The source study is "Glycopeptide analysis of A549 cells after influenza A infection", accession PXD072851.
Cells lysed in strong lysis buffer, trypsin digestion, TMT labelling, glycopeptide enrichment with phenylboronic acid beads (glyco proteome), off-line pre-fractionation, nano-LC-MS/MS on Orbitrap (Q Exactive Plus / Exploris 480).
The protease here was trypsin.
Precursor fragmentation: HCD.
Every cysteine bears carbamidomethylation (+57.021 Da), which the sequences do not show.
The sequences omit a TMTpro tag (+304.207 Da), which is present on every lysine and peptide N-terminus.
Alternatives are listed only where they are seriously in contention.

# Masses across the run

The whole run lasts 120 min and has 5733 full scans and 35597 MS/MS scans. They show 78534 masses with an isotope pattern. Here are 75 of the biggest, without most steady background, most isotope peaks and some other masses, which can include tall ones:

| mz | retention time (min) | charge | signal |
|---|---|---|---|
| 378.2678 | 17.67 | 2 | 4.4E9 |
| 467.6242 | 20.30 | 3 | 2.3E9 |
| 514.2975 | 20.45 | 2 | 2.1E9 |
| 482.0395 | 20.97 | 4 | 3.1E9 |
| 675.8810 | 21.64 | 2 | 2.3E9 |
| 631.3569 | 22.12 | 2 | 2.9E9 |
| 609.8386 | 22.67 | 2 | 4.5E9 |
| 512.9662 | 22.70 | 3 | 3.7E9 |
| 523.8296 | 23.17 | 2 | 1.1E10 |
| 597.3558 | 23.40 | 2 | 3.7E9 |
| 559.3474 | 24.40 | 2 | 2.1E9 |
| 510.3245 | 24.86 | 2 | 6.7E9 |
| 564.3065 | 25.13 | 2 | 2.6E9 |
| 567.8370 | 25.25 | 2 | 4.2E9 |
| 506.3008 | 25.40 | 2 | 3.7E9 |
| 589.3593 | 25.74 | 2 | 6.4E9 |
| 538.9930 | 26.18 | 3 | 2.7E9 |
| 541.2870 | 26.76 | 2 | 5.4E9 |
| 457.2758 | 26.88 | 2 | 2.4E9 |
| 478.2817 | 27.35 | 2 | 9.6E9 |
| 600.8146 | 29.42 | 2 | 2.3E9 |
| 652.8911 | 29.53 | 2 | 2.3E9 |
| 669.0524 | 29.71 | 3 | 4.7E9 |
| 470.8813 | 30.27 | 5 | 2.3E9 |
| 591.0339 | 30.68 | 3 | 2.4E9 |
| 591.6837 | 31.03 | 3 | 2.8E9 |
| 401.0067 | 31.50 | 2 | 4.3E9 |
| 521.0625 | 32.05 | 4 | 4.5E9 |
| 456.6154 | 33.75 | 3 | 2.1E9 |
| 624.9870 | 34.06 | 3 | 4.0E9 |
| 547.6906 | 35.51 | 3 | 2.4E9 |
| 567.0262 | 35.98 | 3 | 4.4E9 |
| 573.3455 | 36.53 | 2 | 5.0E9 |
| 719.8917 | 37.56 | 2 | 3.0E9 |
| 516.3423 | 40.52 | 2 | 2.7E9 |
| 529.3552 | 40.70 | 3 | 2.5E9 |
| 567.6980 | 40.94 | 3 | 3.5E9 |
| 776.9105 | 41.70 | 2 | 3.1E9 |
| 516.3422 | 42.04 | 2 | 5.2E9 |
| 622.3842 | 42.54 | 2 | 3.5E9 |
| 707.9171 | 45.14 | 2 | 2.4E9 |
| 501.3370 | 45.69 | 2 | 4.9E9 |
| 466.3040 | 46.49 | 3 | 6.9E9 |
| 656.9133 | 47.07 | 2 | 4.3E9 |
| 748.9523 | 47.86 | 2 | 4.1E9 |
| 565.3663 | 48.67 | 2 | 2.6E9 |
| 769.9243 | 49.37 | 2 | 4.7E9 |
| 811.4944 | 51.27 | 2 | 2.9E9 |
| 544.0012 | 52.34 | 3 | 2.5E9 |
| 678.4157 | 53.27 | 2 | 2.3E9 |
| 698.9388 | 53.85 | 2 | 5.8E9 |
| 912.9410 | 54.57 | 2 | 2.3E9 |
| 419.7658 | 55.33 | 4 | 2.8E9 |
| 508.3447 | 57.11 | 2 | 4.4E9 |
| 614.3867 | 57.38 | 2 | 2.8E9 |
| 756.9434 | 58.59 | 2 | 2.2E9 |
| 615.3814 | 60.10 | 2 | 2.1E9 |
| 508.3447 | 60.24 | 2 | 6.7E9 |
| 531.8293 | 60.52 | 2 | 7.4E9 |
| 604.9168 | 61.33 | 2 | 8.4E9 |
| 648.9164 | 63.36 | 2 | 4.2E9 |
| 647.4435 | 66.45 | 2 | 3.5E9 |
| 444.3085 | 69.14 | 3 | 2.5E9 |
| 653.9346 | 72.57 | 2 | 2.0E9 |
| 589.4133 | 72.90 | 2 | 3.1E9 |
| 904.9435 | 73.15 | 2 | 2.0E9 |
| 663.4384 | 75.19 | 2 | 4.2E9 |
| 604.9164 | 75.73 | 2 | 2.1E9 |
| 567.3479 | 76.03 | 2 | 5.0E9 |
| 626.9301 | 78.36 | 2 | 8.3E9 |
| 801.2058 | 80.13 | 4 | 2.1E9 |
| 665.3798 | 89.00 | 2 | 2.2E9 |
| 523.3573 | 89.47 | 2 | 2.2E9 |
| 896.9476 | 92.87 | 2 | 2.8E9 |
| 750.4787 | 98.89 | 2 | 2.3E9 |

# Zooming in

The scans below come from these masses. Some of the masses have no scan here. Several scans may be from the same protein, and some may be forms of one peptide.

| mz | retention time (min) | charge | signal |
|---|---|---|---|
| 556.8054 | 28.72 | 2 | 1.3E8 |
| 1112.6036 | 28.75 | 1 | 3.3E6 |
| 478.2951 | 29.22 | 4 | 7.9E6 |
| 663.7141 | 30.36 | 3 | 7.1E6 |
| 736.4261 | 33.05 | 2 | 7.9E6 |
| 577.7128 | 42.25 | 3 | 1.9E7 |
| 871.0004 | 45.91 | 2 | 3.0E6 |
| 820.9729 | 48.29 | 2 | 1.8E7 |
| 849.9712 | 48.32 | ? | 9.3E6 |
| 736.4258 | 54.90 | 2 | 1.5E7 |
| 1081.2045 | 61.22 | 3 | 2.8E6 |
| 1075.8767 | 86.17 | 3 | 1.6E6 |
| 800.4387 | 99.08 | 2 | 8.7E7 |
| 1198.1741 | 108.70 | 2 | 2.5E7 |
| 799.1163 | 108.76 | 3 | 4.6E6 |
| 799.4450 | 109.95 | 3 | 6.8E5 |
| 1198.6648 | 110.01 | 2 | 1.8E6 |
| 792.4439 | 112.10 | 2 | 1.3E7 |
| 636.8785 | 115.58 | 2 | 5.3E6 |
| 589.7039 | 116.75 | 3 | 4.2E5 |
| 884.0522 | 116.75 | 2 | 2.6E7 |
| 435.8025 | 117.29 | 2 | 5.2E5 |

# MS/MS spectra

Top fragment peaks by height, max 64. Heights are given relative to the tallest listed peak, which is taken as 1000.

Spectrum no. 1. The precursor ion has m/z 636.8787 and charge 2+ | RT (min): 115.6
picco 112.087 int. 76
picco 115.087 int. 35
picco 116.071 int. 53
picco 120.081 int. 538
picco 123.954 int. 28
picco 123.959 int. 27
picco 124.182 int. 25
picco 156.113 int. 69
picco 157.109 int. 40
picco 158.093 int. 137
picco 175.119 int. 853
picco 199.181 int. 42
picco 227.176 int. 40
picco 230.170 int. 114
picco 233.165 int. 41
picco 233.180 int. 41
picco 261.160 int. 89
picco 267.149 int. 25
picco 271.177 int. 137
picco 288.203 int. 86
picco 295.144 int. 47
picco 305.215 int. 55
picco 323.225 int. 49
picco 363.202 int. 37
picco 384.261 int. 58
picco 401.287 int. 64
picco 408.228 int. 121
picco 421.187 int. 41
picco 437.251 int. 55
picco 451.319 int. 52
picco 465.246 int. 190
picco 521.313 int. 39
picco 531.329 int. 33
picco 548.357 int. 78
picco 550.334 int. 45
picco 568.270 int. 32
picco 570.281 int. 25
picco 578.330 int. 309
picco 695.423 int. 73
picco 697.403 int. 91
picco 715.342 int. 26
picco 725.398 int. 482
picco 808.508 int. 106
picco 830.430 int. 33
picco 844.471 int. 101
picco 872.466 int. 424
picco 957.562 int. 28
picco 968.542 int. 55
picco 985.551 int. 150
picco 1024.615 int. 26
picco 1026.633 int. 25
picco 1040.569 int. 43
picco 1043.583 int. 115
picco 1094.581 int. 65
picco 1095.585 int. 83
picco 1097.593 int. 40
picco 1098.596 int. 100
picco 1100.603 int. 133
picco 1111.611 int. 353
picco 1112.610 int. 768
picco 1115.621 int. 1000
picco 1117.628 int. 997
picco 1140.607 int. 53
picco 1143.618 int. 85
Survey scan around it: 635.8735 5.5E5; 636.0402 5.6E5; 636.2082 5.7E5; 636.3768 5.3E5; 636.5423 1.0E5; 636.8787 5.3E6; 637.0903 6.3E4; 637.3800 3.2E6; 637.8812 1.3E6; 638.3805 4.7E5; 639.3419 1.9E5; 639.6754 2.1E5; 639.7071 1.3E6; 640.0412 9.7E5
Ion assignments:
mz,ion
175.119,y1
288.203,y2
401.287,y3
548.357,y4
695.423,y5
808.508,y6
465.246,b1
578.330,b2
725.398,b3
872.466,b4
985.551,b5
157.109,y1-H2O
158.093,y1-NH3
271.177,y2-NH3
384.261,y3-NH3
531.329,y4-NH3
437.251,a1
550.334,a2
697.403,a3
844.471,a4
199.181,internal LL-CO
227.176,internal LL
233.165,internal LF-CO
261.160,internal LF
267.149,internal FF-CO
295.144,internal FF
408.228,internal LFF
521.313,internal LFFL
112.087,Imm-R-NH3
120.081,Imm-F
305.215,tag ion
Interpretation: CLFFLLR (99%)
Protein: WD repeat-containing protein 3 (WDR3, Q9UNX4)

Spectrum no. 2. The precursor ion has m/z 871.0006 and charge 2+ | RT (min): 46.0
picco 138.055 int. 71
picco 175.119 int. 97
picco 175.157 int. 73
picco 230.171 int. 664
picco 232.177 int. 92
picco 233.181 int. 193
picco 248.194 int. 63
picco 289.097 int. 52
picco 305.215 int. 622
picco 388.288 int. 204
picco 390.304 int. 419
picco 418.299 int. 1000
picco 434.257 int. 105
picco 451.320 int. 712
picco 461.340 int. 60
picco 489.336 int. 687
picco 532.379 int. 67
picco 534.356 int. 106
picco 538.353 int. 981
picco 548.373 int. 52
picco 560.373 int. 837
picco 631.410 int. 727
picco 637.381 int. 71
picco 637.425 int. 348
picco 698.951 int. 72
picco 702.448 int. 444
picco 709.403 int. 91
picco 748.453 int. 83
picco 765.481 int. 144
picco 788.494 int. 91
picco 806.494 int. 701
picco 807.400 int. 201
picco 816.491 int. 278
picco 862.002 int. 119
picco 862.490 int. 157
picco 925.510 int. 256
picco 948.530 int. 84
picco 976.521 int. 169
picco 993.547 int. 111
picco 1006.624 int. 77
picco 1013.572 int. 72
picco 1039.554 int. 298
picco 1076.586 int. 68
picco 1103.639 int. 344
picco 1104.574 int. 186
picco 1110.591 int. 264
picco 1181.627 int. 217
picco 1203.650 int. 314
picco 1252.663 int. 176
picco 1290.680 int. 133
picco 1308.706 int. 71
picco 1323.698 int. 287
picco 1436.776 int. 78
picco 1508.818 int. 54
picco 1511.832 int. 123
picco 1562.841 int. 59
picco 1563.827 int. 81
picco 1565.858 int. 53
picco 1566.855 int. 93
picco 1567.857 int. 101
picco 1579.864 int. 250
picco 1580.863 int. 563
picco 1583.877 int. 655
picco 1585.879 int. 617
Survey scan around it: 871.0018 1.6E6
Ion assignments:
mz,ion
451.320,y1
538.353,y2
637.425,y3
765.481,y4
925.510,y5
1039.554,y6
1110.591,y7
1181.627,y8
1252.663,y9
1323.698,y10
418.299,b1
489.336,b2
560.373,b3
631.410,b4
702.448,b5
816.491,b6
976.521,b7
1104.574,b8
1203.650,b9
1290.680,b10
748.453,y4-NH3
390.304,a1
461.340,a2
532.379,a3
788.494,a6
948.530,a7
1076.586,a8
862.002,prec-H2O++
862.490,prec-NH3++
289.097,internal CQ
305.215,tag ion
Interpretation: LAAAANCQVSK (99%)
Protein: Enhancer of polycomb homolog 1 (EPC1, Q9H2F5)

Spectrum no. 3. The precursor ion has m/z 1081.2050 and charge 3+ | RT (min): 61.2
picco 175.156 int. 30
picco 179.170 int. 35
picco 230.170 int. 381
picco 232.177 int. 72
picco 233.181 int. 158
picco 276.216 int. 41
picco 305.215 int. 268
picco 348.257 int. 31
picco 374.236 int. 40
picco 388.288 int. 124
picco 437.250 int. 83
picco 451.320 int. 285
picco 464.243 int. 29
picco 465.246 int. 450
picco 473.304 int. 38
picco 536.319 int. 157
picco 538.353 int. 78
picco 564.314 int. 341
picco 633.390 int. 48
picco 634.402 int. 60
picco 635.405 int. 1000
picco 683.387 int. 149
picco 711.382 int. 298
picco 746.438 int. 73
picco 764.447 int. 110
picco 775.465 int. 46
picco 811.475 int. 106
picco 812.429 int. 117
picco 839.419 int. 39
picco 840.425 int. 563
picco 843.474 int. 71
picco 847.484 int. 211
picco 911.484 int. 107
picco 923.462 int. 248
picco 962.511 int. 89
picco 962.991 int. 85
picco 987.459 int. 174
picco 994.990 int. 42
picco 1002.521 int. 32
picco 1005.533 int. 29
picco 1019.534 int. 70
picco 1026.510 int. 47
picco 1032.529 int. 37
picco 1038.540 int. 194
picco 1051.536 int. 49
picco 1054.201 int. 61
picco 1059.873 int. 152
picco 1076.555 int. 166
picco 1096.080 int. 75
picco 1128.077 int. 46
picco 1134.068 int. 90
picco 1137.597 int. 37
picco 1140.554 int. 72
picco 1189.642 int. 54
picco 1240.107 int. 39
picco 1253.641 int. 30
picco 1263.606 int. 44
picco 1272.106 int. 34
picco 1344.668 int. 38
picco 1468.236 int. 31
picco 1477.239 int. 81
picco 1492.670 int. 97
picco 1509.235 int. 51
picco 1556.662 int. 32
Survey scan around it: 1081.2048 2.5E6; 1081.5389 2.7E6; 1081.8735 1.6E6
Ion assignments:
mz,ion
451.320,y1
538.353,y2
635.405,y3
764.447,y4
911.484,y5
1026.510,y6
1140.554,y7
1253.641,y8
843.474,y9++
1128.077,y14++
465.246,b1
564.314,b2
711.382,b3
840.425,b4
987.459,b5
1556.662,b10
994.990,b11++
1051.536,b12++
746.438,y4-H2O
847.484,y5-CH4SO
962.511,y6-CH4SO
1076.555,y7-CH4SO
1189.642,y8-CH4SO
811.475,y9-CH4SO++
1096.080,y14-CH4SO++
923.462,b5-CH4SO
1263.606,b8-CH4SO
1492.670,b10-CH4SO
437.250,a1
536.319,a2
683.387,a3
812.429,a4
1059.873,prec-CH4SO+++
775.465,internal NDKL
1002.521,internal PNENDK
305.215,tag ion
Interpretation: CVFEM[Oxidation]PNENDKLNDM[Oxidation]EPSK (99%)
Protein: Vesicle-associated membrane protein-associated protein A (VAPA, Q9P0L0)

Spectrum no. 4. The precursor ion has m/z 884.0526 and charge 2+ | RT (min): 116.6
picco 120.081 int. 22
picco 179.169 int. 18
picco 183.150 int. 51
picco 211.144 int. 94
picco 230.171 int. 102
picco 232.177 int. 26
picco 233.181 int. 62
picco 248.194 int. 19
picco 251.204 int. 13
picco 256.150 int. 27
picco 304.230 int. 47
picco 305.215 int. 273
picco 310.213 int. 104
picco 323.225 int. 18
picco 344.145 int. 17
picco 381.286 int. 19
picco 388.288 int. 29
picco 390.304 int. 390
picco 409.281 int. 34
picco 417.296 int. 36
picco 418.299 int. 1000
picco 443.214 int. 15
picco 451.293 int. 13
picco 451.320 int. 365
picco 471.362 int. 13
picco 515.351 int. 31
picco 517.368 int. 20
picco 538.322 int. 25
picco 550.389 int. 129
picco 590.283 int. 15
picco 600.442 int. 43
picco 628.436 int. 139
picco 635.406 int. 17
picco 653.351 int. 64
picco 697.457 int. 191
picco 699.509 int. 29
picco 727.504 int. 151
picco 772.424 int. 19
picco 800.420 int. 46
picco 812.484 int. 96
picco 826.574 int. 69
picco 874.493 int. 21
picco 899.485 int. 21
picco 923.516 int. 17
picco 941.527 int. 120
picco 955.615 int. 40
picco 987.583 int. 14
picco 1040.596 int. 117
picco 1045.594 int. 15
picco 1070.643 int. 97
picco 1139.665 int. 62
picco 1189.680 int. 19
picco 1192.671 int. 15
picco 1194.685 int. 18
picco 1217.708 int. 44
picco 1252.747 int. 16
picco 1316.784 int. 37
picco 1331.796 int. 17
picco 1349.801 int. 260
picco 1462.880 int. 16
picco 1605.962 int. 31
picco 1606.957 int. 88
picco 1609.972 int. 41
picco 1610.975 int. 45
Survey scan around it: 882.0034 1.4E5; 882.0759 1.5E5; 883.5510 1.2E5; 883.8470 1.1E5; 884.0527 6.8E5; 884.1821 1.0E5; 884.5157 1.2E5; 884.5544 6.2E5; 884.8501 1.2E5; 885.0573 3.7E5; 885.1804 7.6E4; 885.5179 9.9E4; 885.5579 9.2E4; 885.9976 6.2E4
Ion assignments:
mz,ion
451.320,y1
550.389,y2
697.457,y3
812.484,y4
941.527,y5
1040.596,y6
1139.665,y7
1252.747,y8
1349.801,y9
418.299,b1
515.351,b2
628.436,b3
727.504,b4
826.574,b5
955.615,b6
1070.643,b7
1217.708,b8
1316.784,b9
923.516,y5-H2O
1331.796,y9-H2O
390.304,a1
600.442,a3
699.509,a4
183.150,internal PL-CO
211.144,internal PL
310.213,internal PLV
344.145,internal VED
409.281,internal PLVV
443.214,internal VVED
538.322,internal PLVVE
653.351,internal PLVVED
120.081,Imm-F
305.215,tag ion
Interpretation: LPLVVEDFVK (99%)
Protein: Glutamine amidotransferase-like class 1 domain-containing protein 1 (GATD1, Q8NB37)

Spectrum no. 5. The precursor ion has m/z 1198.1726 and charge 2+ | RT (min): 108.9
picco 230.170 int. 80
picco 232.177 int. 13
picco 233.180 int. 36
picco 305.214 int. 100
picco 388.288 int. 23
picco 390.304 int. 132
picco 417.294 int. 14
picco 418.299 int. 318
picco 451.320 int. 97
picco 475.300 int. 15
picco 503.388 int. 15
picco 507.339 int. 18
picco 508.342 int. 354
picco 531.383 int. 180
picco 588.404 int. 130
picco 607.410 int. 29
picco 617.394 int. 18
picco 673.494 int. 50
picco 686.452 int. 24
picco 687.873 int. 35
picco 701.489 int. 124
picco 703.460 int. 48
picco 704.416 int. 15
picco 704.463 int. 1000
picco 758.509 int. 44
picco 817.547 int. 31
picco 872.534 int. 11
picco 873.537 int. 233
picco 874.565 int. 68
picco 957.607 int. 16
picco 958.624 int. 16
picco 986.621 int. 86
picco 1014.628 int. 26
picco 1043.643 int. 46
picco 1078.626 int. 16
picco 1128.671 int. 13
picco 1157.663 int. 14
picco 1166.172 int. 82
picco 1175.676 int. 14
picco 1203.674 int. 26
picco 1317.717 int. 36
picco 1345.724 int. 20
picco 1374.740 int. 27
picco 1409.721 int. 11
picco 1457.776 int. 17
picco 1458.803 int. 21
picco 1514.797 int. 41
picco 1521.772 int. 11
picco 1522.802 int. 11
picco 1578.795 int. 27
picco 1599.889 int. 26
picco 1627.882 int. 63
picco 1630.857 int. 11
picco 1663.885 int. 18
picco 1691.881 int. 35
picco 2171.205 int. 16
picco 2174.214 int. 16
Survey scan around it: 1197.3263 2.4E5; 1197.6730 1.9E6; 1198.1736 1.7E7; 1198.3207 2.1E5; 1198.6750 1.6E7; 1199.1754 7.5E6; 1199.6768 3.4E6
Ion assignments:
mz,ion
451.320,y1
508.342,y2
607.410,y3
704.463,y4
817.547,y5
874.565,y6
1078.626,y8
1409.721,y11
1522.802,y12
418.299,b1
531.383,b2
588.404,b3
701.489,b4
758.509,b5
873.537,b6
986.621,b7
1043.643,b8
1203.674,b9
1317.717,b10
1374.740,b11
1521.772,b12
1578.795,b13
1691.881,b14
686.452,y4-H2O
957.607,y7-CH4SO
1014.628,y8-CH4SO
1128.671,y9-CH4SO
1345.724,y11-CH4SO
1458.803,y12-CH4SO
1630.857,y14-CH4SO
1457.776,b12-CH4SO
1514.797,b13-CH4SO
1627.882,b14-CH4SO
390.304,a1
503.388,a2
673.494,a4
958.624,a7
1175.676,a9
1663.885,a14
1166.172,prec-CH4SO++
305.214,tag ion
Interpretation: ILGLGDLGCNGM[Oxidation]GIPVGK (99%)
Protein: NADP-dependent malic enzyme (ME1, P48163)

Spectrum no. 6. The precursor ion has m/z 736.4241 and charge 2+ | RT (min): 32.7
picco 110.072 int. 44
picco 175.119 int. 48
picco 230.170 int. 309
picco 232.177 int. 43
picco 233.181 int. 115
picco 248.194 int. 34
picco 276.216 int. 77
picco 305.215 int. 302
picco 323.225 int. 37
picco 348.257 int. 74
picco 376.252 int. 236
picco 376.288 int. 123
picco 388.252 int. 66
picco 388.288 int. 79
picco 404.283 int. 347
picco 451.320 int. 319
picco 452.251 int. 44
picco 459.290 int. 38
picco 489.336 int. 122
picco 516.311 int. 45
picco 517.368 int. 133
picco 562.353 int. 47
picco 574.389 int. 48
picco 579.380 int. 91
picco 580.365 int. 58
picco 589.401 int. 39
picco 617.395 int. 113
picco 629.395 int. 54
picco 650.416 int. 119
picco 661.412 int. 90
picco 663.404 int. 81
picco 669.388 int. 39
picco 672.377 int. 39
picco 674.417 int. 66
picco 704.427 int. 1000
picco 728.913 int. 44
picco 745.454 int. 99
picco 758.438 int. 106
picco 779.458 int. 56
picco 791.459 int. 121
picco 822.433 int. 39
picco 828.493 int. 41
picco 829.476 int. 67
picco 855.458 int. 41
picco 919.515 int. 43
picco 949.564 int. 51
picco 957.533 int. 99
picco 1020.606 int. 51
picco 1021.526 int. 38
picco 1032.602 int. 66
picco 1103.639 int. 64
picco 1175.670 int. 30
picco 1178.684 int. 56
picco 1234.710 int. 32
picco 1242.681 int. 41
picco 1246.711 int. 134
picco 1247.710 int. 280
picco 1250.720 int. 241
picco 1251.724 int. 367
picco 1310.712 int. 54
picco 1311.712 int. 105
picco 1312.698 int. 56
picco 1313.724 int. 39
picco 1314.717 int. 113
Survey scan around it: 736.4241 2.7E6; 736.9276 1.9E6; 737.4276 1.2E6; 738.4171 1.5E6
Ion assignments:
mz,ion
451.320,y1
580.365,y2
855.458,y5
376.252,b1
489.336,b2
617.395,b3
674.417,b4
745.454,b5
1021.526,b7
562.353,y2-H2O
663.404,y3-CH4SO
791.459,y5-CH4SO
919.515,y6-CH4SO
1032.602,y7-CH4SO
828.493,b6-CH4SO
957.533,b7-CH4SO
348.257,a1
589.401,a3
704.427,prec-CH4SO++
305.215,tag ion
Interpretation: ALQGAM[Oxidation]EK (99%)
Protein: Golgin subfamily A member 2 (GOLGA2, Q08379)

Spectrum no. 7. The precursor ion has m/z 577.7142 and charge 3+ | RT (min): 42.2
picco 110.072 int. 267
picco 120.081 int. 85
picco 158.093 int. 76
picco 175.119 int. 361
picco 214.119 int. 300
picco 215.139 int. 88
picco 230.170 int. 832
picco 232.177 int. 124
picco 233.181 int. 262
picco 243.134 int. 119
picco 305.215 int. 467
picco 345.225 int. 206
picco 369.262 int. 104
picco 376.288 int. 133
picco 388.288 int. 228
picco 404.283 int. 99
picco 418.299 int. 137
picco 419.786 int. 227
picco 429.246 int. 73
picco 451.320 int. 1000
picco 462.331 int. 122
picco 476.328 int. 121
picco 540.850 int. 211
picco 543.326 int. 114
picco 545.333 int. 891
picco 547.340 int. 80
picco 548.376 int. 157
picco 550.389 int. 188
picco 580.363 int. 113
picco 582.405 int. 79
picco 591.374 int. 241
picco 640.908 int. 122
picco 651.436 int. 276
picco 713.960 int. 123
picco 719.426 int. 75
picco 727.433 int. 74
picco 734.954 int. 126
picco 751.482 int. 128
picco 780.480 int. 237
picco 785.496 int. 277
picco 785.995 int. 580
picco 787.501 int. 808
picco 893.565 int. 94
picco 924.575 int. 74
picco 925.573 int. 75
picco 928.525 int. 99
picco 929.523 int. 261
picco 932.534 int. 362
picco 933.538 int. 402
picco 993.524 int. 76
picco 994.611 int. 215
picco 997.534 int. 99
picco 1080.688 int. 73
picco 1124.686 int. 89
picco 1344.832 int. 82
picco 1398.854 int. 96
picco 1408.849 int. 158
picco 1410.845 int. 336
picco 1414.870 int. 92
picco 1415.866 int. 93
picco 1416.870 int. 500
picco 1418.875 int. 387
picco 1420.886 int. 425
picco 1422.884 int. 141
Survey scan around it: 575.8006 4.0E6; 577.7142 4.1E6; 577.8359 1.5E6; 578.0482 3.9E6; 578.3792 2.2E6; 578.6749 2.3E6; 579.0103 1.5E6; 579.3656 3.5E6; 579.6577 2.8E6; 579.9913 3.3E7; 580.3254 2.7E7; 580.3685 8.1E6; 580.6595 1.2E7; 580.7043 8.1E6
Ion assignments:
mz,ion
451.320,y1
550.389,y2
651.436,y3
780.480,y4
893.565,y5
994.611,y6
369.262,b1++
419.786,b2++
476.328,b3++
1080.688,b4
540.850,b4++
591.374,b5++
640.908,b6++
305.215,tag ion
Interpretation: KTIETVK (99%)
Protein: WD repeat-containing protein 3 (WDR3, Q9UNX4)

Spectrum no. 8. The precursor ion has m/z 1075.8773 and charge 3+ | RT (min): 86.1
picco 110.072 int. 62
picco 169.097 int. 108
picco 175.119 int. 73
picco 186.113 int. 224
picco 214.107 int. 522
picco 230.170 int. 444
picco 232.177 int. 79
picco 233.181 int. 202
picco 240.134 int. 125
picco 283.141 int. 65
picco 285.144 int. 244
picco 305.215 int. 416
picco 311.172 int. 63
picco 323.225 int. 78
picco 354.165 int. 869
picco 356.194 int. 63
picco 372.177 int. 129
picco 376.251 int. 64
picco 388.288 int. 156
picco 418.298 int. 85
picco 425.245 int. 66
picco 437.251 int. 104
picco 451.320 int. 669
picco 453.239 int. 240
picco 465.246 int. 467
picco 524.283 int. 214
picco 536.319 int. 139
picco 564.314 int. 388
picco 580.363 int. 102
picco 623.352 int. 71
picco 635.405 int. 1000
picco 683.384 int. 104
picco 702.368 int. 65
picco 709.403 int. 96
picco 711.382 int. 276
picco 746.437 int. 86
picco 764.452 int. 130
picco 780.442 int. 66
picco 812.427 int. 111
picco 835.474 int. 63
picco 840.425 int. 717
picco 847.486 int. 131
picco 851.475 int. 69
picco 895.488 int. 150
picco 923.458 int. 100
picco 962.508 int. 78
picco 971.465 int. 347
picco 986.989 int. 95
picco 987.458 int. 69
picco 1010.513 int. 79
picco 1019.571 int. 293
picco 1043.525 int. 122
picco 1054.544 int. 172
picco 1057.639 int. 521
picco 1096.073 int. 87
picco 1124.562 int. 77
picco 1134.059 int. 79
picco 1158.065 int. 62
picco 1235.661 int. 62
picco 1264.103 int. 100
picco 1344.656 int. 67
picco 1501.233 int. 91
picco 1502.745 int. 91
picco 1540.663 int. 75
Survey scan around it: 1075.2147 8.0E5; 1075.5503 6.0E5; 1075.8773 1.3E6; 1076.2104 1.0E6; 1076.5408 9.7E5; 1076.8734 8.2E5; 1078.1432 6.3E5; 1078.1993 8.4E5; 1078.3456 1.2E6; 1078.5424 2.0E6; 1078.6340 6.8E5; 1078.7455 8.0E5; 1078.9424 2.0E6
Relative to scan 3, the neutral mass is about 15.98 Da lighter. The peaks in common include scan 3's b1, b2, b3, b4, b5, y1, y3 and y4. Moved by the same mass, divided by the ion's charge: scan 3's y5 to 895.488, y6 to 1010.513, y7 to 1124.562, y9++ to 835.474.
Ion assignments:
mz,ion
451.320,y1
635.405,y3
764.452,y4
895.488,y5
1010.513,y6
1124.562,y7
835.474,y9++
465.246,b1
564.314,b2
711.382,b3
840.425,b4
987.458,b5
746.437,y4-H2O
923.458,b5-CH4SO
437.251,a1
536.319,a2
683.384,a3
812.427,a4
1054.544,prec-CH4SO+++
305.215,tag ion
Interpretation: CVFEM[Oxidation]PNENDKLNDMEPSK (95%)
Protein: Vesicle-associated membrane protein-associated protein A (VAPA, Q9P0L0)

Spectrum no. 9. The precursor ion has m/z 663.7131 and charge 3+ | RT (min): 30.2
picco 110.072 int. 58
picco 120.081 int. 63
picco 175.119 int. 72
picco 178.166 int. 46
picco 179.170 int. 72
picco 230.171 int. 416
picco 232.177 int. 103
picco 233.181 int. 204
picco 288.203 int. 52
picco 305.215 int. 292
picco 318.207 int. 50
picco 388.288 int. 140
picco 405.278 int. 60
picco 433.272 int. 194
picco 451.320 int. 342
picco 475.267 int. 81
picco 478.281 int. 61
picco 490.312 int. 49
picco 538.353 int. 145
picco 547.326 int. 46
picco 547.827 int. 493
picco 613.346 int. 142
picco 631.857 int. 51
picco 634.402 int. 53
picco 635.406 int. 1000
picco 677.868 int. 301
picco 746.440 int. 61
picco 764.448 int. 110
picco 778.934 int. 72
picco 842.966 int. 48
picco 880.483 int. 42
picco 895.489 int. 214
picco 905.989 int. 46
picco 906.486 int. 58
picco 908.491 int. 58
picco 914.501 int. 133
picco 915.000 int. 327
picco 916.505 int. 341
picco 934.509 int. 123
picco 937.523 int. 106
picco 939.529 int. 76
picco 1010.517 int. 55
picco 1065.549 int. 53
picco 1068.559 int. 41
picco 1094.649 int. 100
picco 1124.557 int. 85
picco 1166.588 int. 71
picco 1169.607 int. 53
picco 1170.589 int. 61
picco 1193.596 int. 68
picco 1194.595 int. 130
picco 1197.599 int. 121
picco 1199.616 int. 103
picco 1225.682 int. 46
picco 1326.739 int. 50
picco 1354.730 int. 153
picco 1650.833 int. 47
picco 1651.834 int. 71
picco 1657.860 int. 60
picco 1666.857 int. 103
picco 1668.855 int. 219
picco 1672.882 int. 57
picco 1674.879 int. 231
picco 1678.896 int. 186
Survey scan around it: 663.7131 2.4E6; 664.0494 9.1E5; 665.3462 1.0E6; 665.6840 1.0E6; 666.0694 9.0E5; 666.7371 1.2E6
Ion assignments:
mz,ion
451.320,y1
538.353,y2
635.406,y3
318.207,y3++
764.448,y4
895.489,y5
1010.517,y6
1124.557,y7
778.934,y8++
433.272,b1
490.312,b3++
1094.649,b4
547.827,b4++
1225.682,b5
613.346,b5++
1354.730,b6
677.868,b6++
746.440,y4-H2O
405.278,a1
1326.739,a6
305.215,tag ion
Interpretation: QKNDMEPSK (99%)
Protein: a variant or close relative of Vesicle-associated membrane protein-associated protein A (VAPA, Q9P0L0)

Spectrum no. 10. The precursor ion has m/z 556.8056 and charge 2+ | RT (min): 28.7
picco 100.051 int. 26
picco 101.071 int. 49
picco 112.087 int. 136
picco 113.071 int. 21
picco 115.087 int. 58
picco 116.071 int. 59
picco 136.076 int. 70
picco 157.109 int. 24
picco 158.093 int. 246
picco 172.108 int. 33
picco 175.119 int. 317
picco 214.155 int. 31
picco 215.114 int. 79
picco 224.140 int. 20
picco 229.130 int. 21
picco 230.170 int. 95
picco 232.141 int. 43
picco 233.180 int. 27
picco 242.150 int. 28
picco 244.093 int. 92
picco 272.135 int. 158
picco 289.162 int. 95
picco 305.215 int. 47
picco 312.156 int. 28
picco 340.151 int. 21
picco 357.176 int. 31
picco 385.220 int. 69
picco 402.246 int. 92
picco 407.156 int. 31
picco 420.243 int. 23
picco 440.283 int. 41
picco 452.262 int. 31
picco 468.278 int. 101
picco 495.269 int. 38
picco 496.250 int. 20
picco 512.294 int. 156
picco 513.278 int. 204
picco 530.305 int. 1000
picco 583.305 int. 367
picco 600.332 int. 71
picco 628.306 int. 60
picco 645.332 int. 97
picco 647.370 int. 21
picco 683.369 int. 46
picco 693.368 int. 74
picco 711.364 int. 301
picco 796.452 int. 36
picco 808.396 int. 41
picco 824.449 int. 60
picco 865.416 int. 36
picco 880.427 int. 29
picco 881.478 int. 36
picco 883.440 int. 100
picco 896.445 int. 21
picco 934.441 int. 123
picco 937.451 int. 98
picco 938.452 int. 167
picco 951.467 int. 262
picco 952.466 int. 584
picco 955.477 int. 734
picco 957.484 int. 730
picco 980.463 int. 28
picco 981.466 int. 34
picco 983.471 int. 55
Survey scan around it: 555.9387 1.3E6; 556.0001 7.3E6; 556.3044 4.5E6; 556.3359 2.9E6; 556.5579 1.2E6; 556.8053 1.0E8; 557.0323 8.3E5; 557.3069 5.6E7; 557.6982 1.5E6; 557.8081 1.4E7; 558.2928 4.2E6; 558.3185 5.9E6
Ion assignments:
mz,ion
175.119,y1
232.141,y2
289.162,y3
402.246,y4
530.305,y5
645.332,y6
468.278,b1
583.305,b2
711.364,b3
824.449,b4
881.478,b5
157.109,y1-H2O
158.093,y1-NH3
215.114,y2-NH3
272.135,y3-NH3
385.220,y4-NH3
513.278,y5-NH3
628.306,y6-NH3
440.283,a1
683.369,a3
796.452,a4
214.155,internal QL-CO
242.150,internal QL
244.093,internal DQ
357.176,internal DQL
101.071,Imm-Q
112.087,Imm-R-NH3
136.076,Imm-Y
305.215,tag ion
Interpretation: YDQLGGR (99%)
Protein: WD repeat-containing protein 3 (WDR3, Q9UNX4)

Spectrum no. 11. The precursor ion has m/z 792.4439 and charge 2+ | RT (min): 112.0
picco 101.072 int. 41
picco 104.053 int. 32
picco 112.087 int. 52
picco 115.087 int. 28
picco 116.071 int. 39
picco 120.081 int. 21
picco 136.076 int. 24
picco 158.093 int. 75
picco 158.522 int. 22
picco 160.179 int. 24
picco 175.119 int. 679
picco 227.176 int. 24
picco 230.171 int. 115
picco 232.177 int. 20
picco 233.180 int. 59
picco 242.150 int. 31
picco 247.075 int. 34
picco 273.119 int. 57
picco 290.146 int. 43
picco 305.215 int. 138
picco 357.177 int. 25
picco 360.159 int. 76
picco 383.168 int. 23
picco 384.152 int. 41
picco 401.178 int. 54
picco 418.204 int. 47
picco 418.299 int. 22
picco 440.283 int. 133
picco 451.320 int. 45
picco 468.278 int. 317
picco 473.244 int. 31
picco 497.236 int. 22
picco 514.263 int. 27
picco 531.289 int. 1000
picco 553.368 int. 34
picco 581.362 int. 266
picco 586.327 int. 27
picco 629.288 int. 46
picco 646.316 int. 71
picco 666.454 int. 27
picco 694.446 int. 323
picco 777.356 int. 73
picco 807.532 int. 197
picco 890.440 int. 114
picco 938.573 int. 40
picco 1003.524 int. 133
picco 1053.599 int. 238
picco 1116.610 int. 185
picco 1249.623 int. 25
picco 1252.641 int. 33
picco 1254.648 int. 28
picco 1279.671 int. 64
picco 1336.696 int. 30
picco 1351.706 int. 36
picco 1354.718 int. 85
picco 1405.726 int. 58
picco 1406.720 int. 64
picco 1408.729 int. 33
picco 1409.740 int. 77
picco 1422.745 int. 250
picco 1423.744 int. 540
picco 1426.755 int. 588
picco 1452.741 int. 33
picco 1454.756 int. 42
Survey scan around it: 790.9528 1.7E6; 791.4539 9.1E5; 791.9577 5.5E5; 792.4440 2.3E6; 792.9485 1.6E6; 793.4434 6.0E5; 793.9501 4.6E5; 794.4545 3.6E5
Ion assignments:
mz,ion
175.119,y1
290.146,y2
418.204,y3
531.289,y4
646.316,y5
777.356,y6
890.440,y7
1003.524,y8
1116.610,y9
468.278,b1
581.362,b2
694.446,b3
807.532,b4
938.573,b5
1053.599,b6
158.093,y1-NH3
273.119,y2-NH3
401.178,y3-NH3
514.263,y4-NH3
629.288,y5-NH3
440.283,a1
553.368,a2
666.454,a3
227.176,internal LL
242.150,internal LQ
247.075,internal MD
357.177,internal DLQ
360.159,internal LMD
473.244,internal LLMD
101.072,Imm-Q
104.053,Imm-M
112.087,Imm-R-NH3
136.076,Imm-Y
305.215,tag ion
Interpretation: YLLLMDLQDR (99%)
Protein: NADP-dependent malic enzyme (ME1, P48163)

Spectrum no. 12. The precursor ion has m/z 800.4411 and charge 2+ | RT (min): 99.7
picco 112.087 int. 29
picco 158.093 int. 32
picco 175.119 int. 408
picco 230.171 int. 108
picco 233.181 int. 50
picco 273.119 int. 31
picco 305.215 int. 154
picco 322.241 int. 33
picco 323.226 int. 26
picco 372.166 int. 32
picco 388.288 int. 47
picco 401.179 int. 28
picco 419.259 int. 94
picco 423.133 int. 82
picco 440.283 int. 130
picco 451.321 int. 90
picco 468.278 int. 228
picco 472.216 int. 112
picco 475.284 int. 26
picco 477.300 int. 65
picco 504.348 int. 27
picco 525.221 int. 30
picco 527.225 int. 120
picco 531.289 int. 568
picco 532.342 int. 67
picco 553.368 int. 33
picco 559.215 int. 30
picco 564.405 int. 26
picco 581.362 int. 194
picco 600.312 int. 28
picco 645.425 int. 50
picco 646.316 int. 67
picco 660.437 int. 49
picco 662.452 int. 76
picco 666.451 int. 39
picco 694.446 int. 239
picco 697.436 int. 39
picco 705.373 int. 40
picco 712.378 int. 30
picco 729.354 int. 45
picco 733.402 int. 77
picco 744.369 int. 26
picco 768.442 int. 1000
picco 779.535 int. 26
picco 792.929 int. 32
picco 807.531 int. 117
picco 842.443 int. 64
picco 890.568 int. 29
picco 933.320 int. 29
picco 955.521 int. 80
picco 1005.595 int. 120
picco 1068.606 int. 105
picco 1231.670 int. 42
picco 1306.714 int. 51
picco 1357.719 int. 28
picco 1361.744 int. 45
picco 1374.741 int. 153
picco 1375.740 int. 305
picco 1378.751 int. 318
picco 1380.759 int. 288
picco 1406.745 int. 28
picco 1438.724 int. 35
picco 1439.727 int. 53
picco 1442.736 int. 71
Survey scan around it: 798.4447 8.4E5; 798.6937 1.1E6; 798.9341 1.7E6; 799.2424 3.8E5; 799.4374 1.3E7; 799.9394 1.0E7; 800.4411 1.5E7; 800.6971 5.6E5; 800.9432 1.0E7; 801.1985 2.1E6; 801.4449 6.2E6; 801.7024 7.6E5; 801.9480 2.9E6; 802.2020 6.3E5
Relative to scan 11, this peptide measures about 15.99 Da heavier. Recurring here: that scan's b1, b2, b3, b4, y1, y4 and y5.
Ion assignments:
mz,ion
175.119,y1
531.289,y4
646.316,y5
468.278,b1
581.362,b2
694.446,b3
807.531,b4
158.093,y1-NH3
273.119,y2-NH3
401.179,y3-NH3
729.354,y6-CH4SO
842.443,y7-CH4SO
955.521,y8-CH4SO
1068.606,y9-CH4SO
890.568,b5-CH4SO
1005.595,b6-CH4SO
440.283,a1
553.368,a2
666.451,a3
779.535,a4
768.442,prec-CH4SO++
112.087,Imm-R-NH3
305.215,tag ion
Interpretation: YLLLM[Oxidation]DLQDR (99%)
Protein: NADP-dependent malic enzyme (ME1, P48163)

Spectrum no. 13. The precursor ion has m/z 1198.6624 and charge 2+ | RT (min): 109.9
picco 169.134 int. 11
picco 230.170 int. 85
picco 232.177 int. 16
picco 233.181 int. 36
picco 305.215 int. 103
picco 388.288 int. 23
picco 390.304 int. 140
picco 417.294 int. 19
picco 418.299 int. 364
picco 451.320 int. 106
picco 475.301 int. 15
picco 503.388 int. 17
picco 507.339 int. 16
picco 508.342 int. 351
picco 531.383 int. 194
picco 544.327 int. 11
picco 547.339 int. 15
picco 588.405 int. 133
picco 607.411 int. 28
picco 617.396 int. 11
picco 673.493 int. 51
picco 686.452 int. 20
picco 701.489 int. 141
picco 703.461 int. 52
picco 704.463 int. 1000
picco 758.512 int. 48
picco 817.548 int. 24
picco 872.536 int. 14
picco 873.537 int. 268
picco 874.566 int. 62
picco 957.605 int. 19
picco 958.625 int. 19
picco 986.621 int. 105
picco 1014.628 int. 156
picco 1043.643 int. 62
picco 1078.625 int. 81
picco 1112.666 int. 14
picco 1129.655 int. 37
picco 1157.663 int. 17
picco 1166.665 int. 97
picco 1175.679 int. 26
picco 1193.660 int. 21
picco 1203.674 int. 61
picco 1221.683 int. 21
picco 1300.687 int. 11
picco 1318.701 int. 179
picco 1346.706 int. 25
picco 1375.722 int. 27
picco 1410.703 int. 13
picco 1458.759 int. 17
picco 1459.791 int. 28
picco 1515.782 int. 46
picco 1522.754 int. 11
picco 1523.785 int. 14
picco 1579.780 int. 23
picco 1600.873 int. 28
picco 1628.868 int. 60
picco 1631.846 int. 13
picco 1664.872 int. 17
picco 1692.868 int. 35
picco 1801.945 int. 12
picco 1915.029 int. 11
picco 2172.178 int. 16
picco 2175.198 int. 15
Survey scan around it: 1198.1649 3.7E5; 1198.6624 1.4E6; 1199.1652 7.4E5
Relative to scan 5, this peptide measures about 0.98 Da heavier. Recurring here: scan 5's b9, y1, y2, y3, y4, y5, y6 and y8. Moved by the same mass: that scan's b10 to 1318.701, b11 to 1375.722, b12 to 1522.754, b13 to 1579.780, b14 to 1692.868.
Ion assignments:
mz,ion
451.320,y1
508.342,y2
607.411,y3
704.463,y4
817.548,y5
874.566,y6
1078.625,y8
1193.660,y9
1410.703,y11
1523.785,y12
418.299,b1
531.383,b2
588.405,b3
701.489,b4
758.512,b5
873.537,b6
986.621,b7
1043.643,b8
1203.674,b9
1318.701,b10
1375.722,b11
1522.754,b12
1579.780,b13
1692.868,b14
686.452,y4-H2O
957.605,y7-CH4SO
1014.628,y8-CH4SO
1129.655,y9-CH4SO
1346.706,y11-CH4SO
1459.791,y12-CH4SO
1631.846,y14-CH4SO
1801.945,y16-CH4SO
1915.029,y17-CH4SO
1300.687,b10-H2O
1458.759,b12-CH4SO
1515.782,b13-CH4SO
1628.868,b14-CH4SO
390.304,a1
503.388,a2
673.493,a4
958.625,a7
1175.679,a9
1664.872,a14
1166.665,prec-CH4SO++
305.215,tag ion
Interpretation: ILGLGDLGCN[Deamidated]GM[Oxidation]GIPVGK (99%)
Protein: NADP-dependent malic enzyme (ME1, P48163)

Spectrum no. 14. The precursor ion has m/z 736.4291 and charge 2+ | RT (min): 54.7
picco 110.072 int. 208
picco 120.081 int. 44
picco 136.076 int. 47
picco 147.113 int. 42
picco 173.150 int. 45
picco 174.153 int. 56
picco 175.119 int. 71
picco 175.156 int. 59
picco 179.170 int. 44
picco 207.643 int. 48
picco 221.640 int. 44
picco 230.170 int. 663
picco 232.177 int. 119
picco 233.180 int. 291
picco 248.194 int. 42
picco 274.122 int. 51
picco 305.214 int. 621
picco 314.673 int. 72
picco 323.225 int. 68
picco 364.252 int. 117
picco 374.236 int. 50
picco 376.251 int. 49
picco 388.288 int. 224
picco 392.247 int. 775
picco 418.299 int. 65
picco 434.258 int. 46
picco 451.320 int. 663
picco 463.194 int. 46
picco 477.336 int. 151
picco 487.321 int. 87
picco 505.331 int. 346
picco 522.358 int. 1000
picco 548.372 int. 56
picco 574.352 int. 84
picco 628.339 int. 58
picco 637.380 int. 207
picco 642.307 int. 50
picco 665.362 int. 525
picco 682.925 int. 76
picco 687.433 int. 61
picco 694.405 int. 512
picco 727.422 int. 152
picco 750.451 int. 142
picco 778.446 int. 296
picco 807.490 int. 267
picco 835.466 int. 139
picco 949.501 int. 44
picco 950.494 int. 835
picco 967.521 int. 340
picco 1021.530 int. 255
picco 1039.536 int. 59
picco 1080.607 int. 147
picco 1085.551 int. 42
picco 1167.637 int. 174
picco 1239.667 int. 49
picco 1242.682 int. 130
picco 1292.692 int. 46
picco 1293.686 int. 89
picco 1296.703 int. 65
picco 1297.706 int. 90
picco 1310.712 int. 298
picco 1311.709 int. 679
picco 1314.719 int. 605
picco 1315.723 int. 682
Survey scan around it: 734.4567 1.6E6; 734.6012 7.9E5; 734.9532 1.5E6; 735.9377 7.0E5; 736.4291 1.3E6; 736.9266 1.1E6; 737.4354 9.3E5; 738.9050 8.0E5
Ion assignments: none
Interpretation: unassigned

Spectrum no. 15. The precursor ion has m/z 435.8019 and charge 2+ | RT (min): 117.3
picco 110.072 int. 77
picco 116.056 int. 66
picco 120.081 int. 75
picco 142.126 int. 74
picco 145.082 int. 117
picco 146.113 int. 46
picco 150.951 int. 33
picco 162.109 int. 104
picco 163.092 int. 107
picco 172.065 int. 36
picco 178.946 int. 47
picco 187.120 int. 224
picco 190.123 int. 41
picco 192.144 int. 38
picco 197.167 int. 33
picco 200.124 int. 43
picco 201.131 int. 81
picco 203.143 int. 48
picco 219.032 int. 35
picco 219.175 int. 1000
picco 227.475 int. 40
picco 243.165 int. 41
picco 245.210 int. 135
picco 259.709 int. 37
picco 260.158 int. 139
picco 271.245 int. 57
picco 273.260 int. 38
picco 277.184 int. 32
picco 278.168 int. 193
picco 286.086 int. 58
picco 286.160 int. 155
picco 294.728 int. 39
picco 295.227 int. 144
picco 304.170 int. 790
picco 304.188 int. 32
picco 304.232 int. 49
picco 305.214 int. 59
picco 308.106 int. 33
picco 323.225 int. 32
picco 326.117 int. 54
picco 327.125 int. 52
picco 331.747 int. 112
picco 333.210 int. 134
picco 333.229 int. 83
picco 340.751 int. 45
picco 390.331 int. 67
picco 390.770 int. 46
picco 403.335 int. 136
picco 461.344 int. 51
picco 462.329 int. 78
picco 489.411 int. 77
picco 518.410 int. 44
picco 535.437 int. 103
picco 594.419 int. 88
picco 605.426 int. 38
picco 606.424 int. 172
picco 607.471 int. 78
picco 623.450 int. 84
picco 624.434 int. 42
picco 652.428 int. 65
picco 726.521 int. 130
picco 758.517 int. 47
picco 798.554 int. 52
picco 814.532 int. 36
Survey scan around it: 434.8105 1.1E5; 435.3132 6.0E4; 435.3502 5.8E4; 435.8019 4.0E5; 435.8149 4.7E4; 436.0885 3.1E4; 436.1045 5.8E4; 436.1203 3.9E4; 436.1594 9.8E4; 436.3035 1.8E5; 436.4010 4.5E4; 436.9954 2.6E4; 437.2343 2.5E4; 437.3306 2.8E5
Ion assignments: none
Interpretation: unidentified

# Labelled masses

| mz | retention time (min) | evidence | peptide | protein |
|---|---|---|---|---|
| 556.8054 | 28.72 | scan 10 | YDQLGGR | WDR3 |
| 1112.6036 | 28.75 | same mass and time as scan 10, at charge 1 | YDQLGGR | WDR3 |
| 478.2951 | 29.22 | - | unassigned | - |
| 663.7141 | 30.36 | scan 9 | QKNDMEPSK | a variant or close relative of VAPA |
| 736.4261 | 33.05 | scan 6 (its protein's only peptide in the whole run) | ALQGAM[Oxidation]EK | GOLGA2 (rests on one peptide) |
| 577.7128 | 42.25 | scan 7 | KTIETVK | WDR3 |
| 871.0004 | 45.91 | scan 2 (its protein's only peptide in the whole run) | LAAAANCQVSK | EPC1 (rests on one peptide) |
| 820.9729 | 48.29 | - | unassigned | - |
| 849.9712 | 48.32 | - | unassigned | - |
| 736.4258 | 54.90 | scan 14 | unassigned | - |
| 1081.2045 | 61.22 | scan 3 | CVFEM[Oxidation]PNENDKLNDM[Oxidation]EPSK | VAPA |
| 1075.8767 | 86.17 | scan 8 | CVFEM[Oxidation]PNENDKLNDMEPSK | VAPA |
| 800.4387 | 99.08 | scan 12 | YLLLM[Oxidation]DLQDR | ME1 |
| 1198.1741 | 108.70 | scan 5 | ILGLGDLGCNGM[Oxidation]GIPVGK | ME1 |
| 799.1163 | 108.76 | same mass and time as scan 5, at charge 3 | ILGLGDLGCNGM[Oxidation]GIPVGK | ME1 |
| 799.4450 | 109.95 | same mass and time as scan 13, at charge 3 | ILGLGDLGCN[Deamidated]GM[Oxidation]GIPVGK | ME1 |
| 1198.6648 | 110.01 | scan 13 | ILGLGDLGCN[Deamidated]GM[Oxidation]GIPVGK | ME1 |
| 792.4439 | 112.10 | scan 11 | YLLLMDLQDR | ME1 |
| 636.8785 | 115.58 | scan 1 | CLFFLLR | WDR3 |
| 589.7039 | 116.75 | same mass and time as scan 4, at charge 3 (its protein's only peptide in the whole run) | LPLVVEDFVK | GATD1 (rests on one peptide) |
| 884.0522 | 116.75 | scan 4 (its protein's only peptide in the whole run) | LPLVVEDFVK | GATD1 (rests on one peptide) |
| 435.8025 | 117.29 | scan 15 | unassigned | - |

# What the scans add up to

- Scans 1, 7 and 10: 3 peptides of WD repeat-containing protein 3 (WDR3, Q9UNX4). These scans cover residues 115-121, 749-755 and 855-861 of its 943 residues.
- Scans 3, 8 and 9: 2 peptides of Vesicle-associated membrane protein-associated protein A (VAPA, Q9P0L0) or of its close relatives.
- Scans 5, 11, 12 and 13: 2 peptides of NADP-dependent malic enzyme (ME1, P48163). These scans cover residues 72-81 and 156-173 of its 572 residues.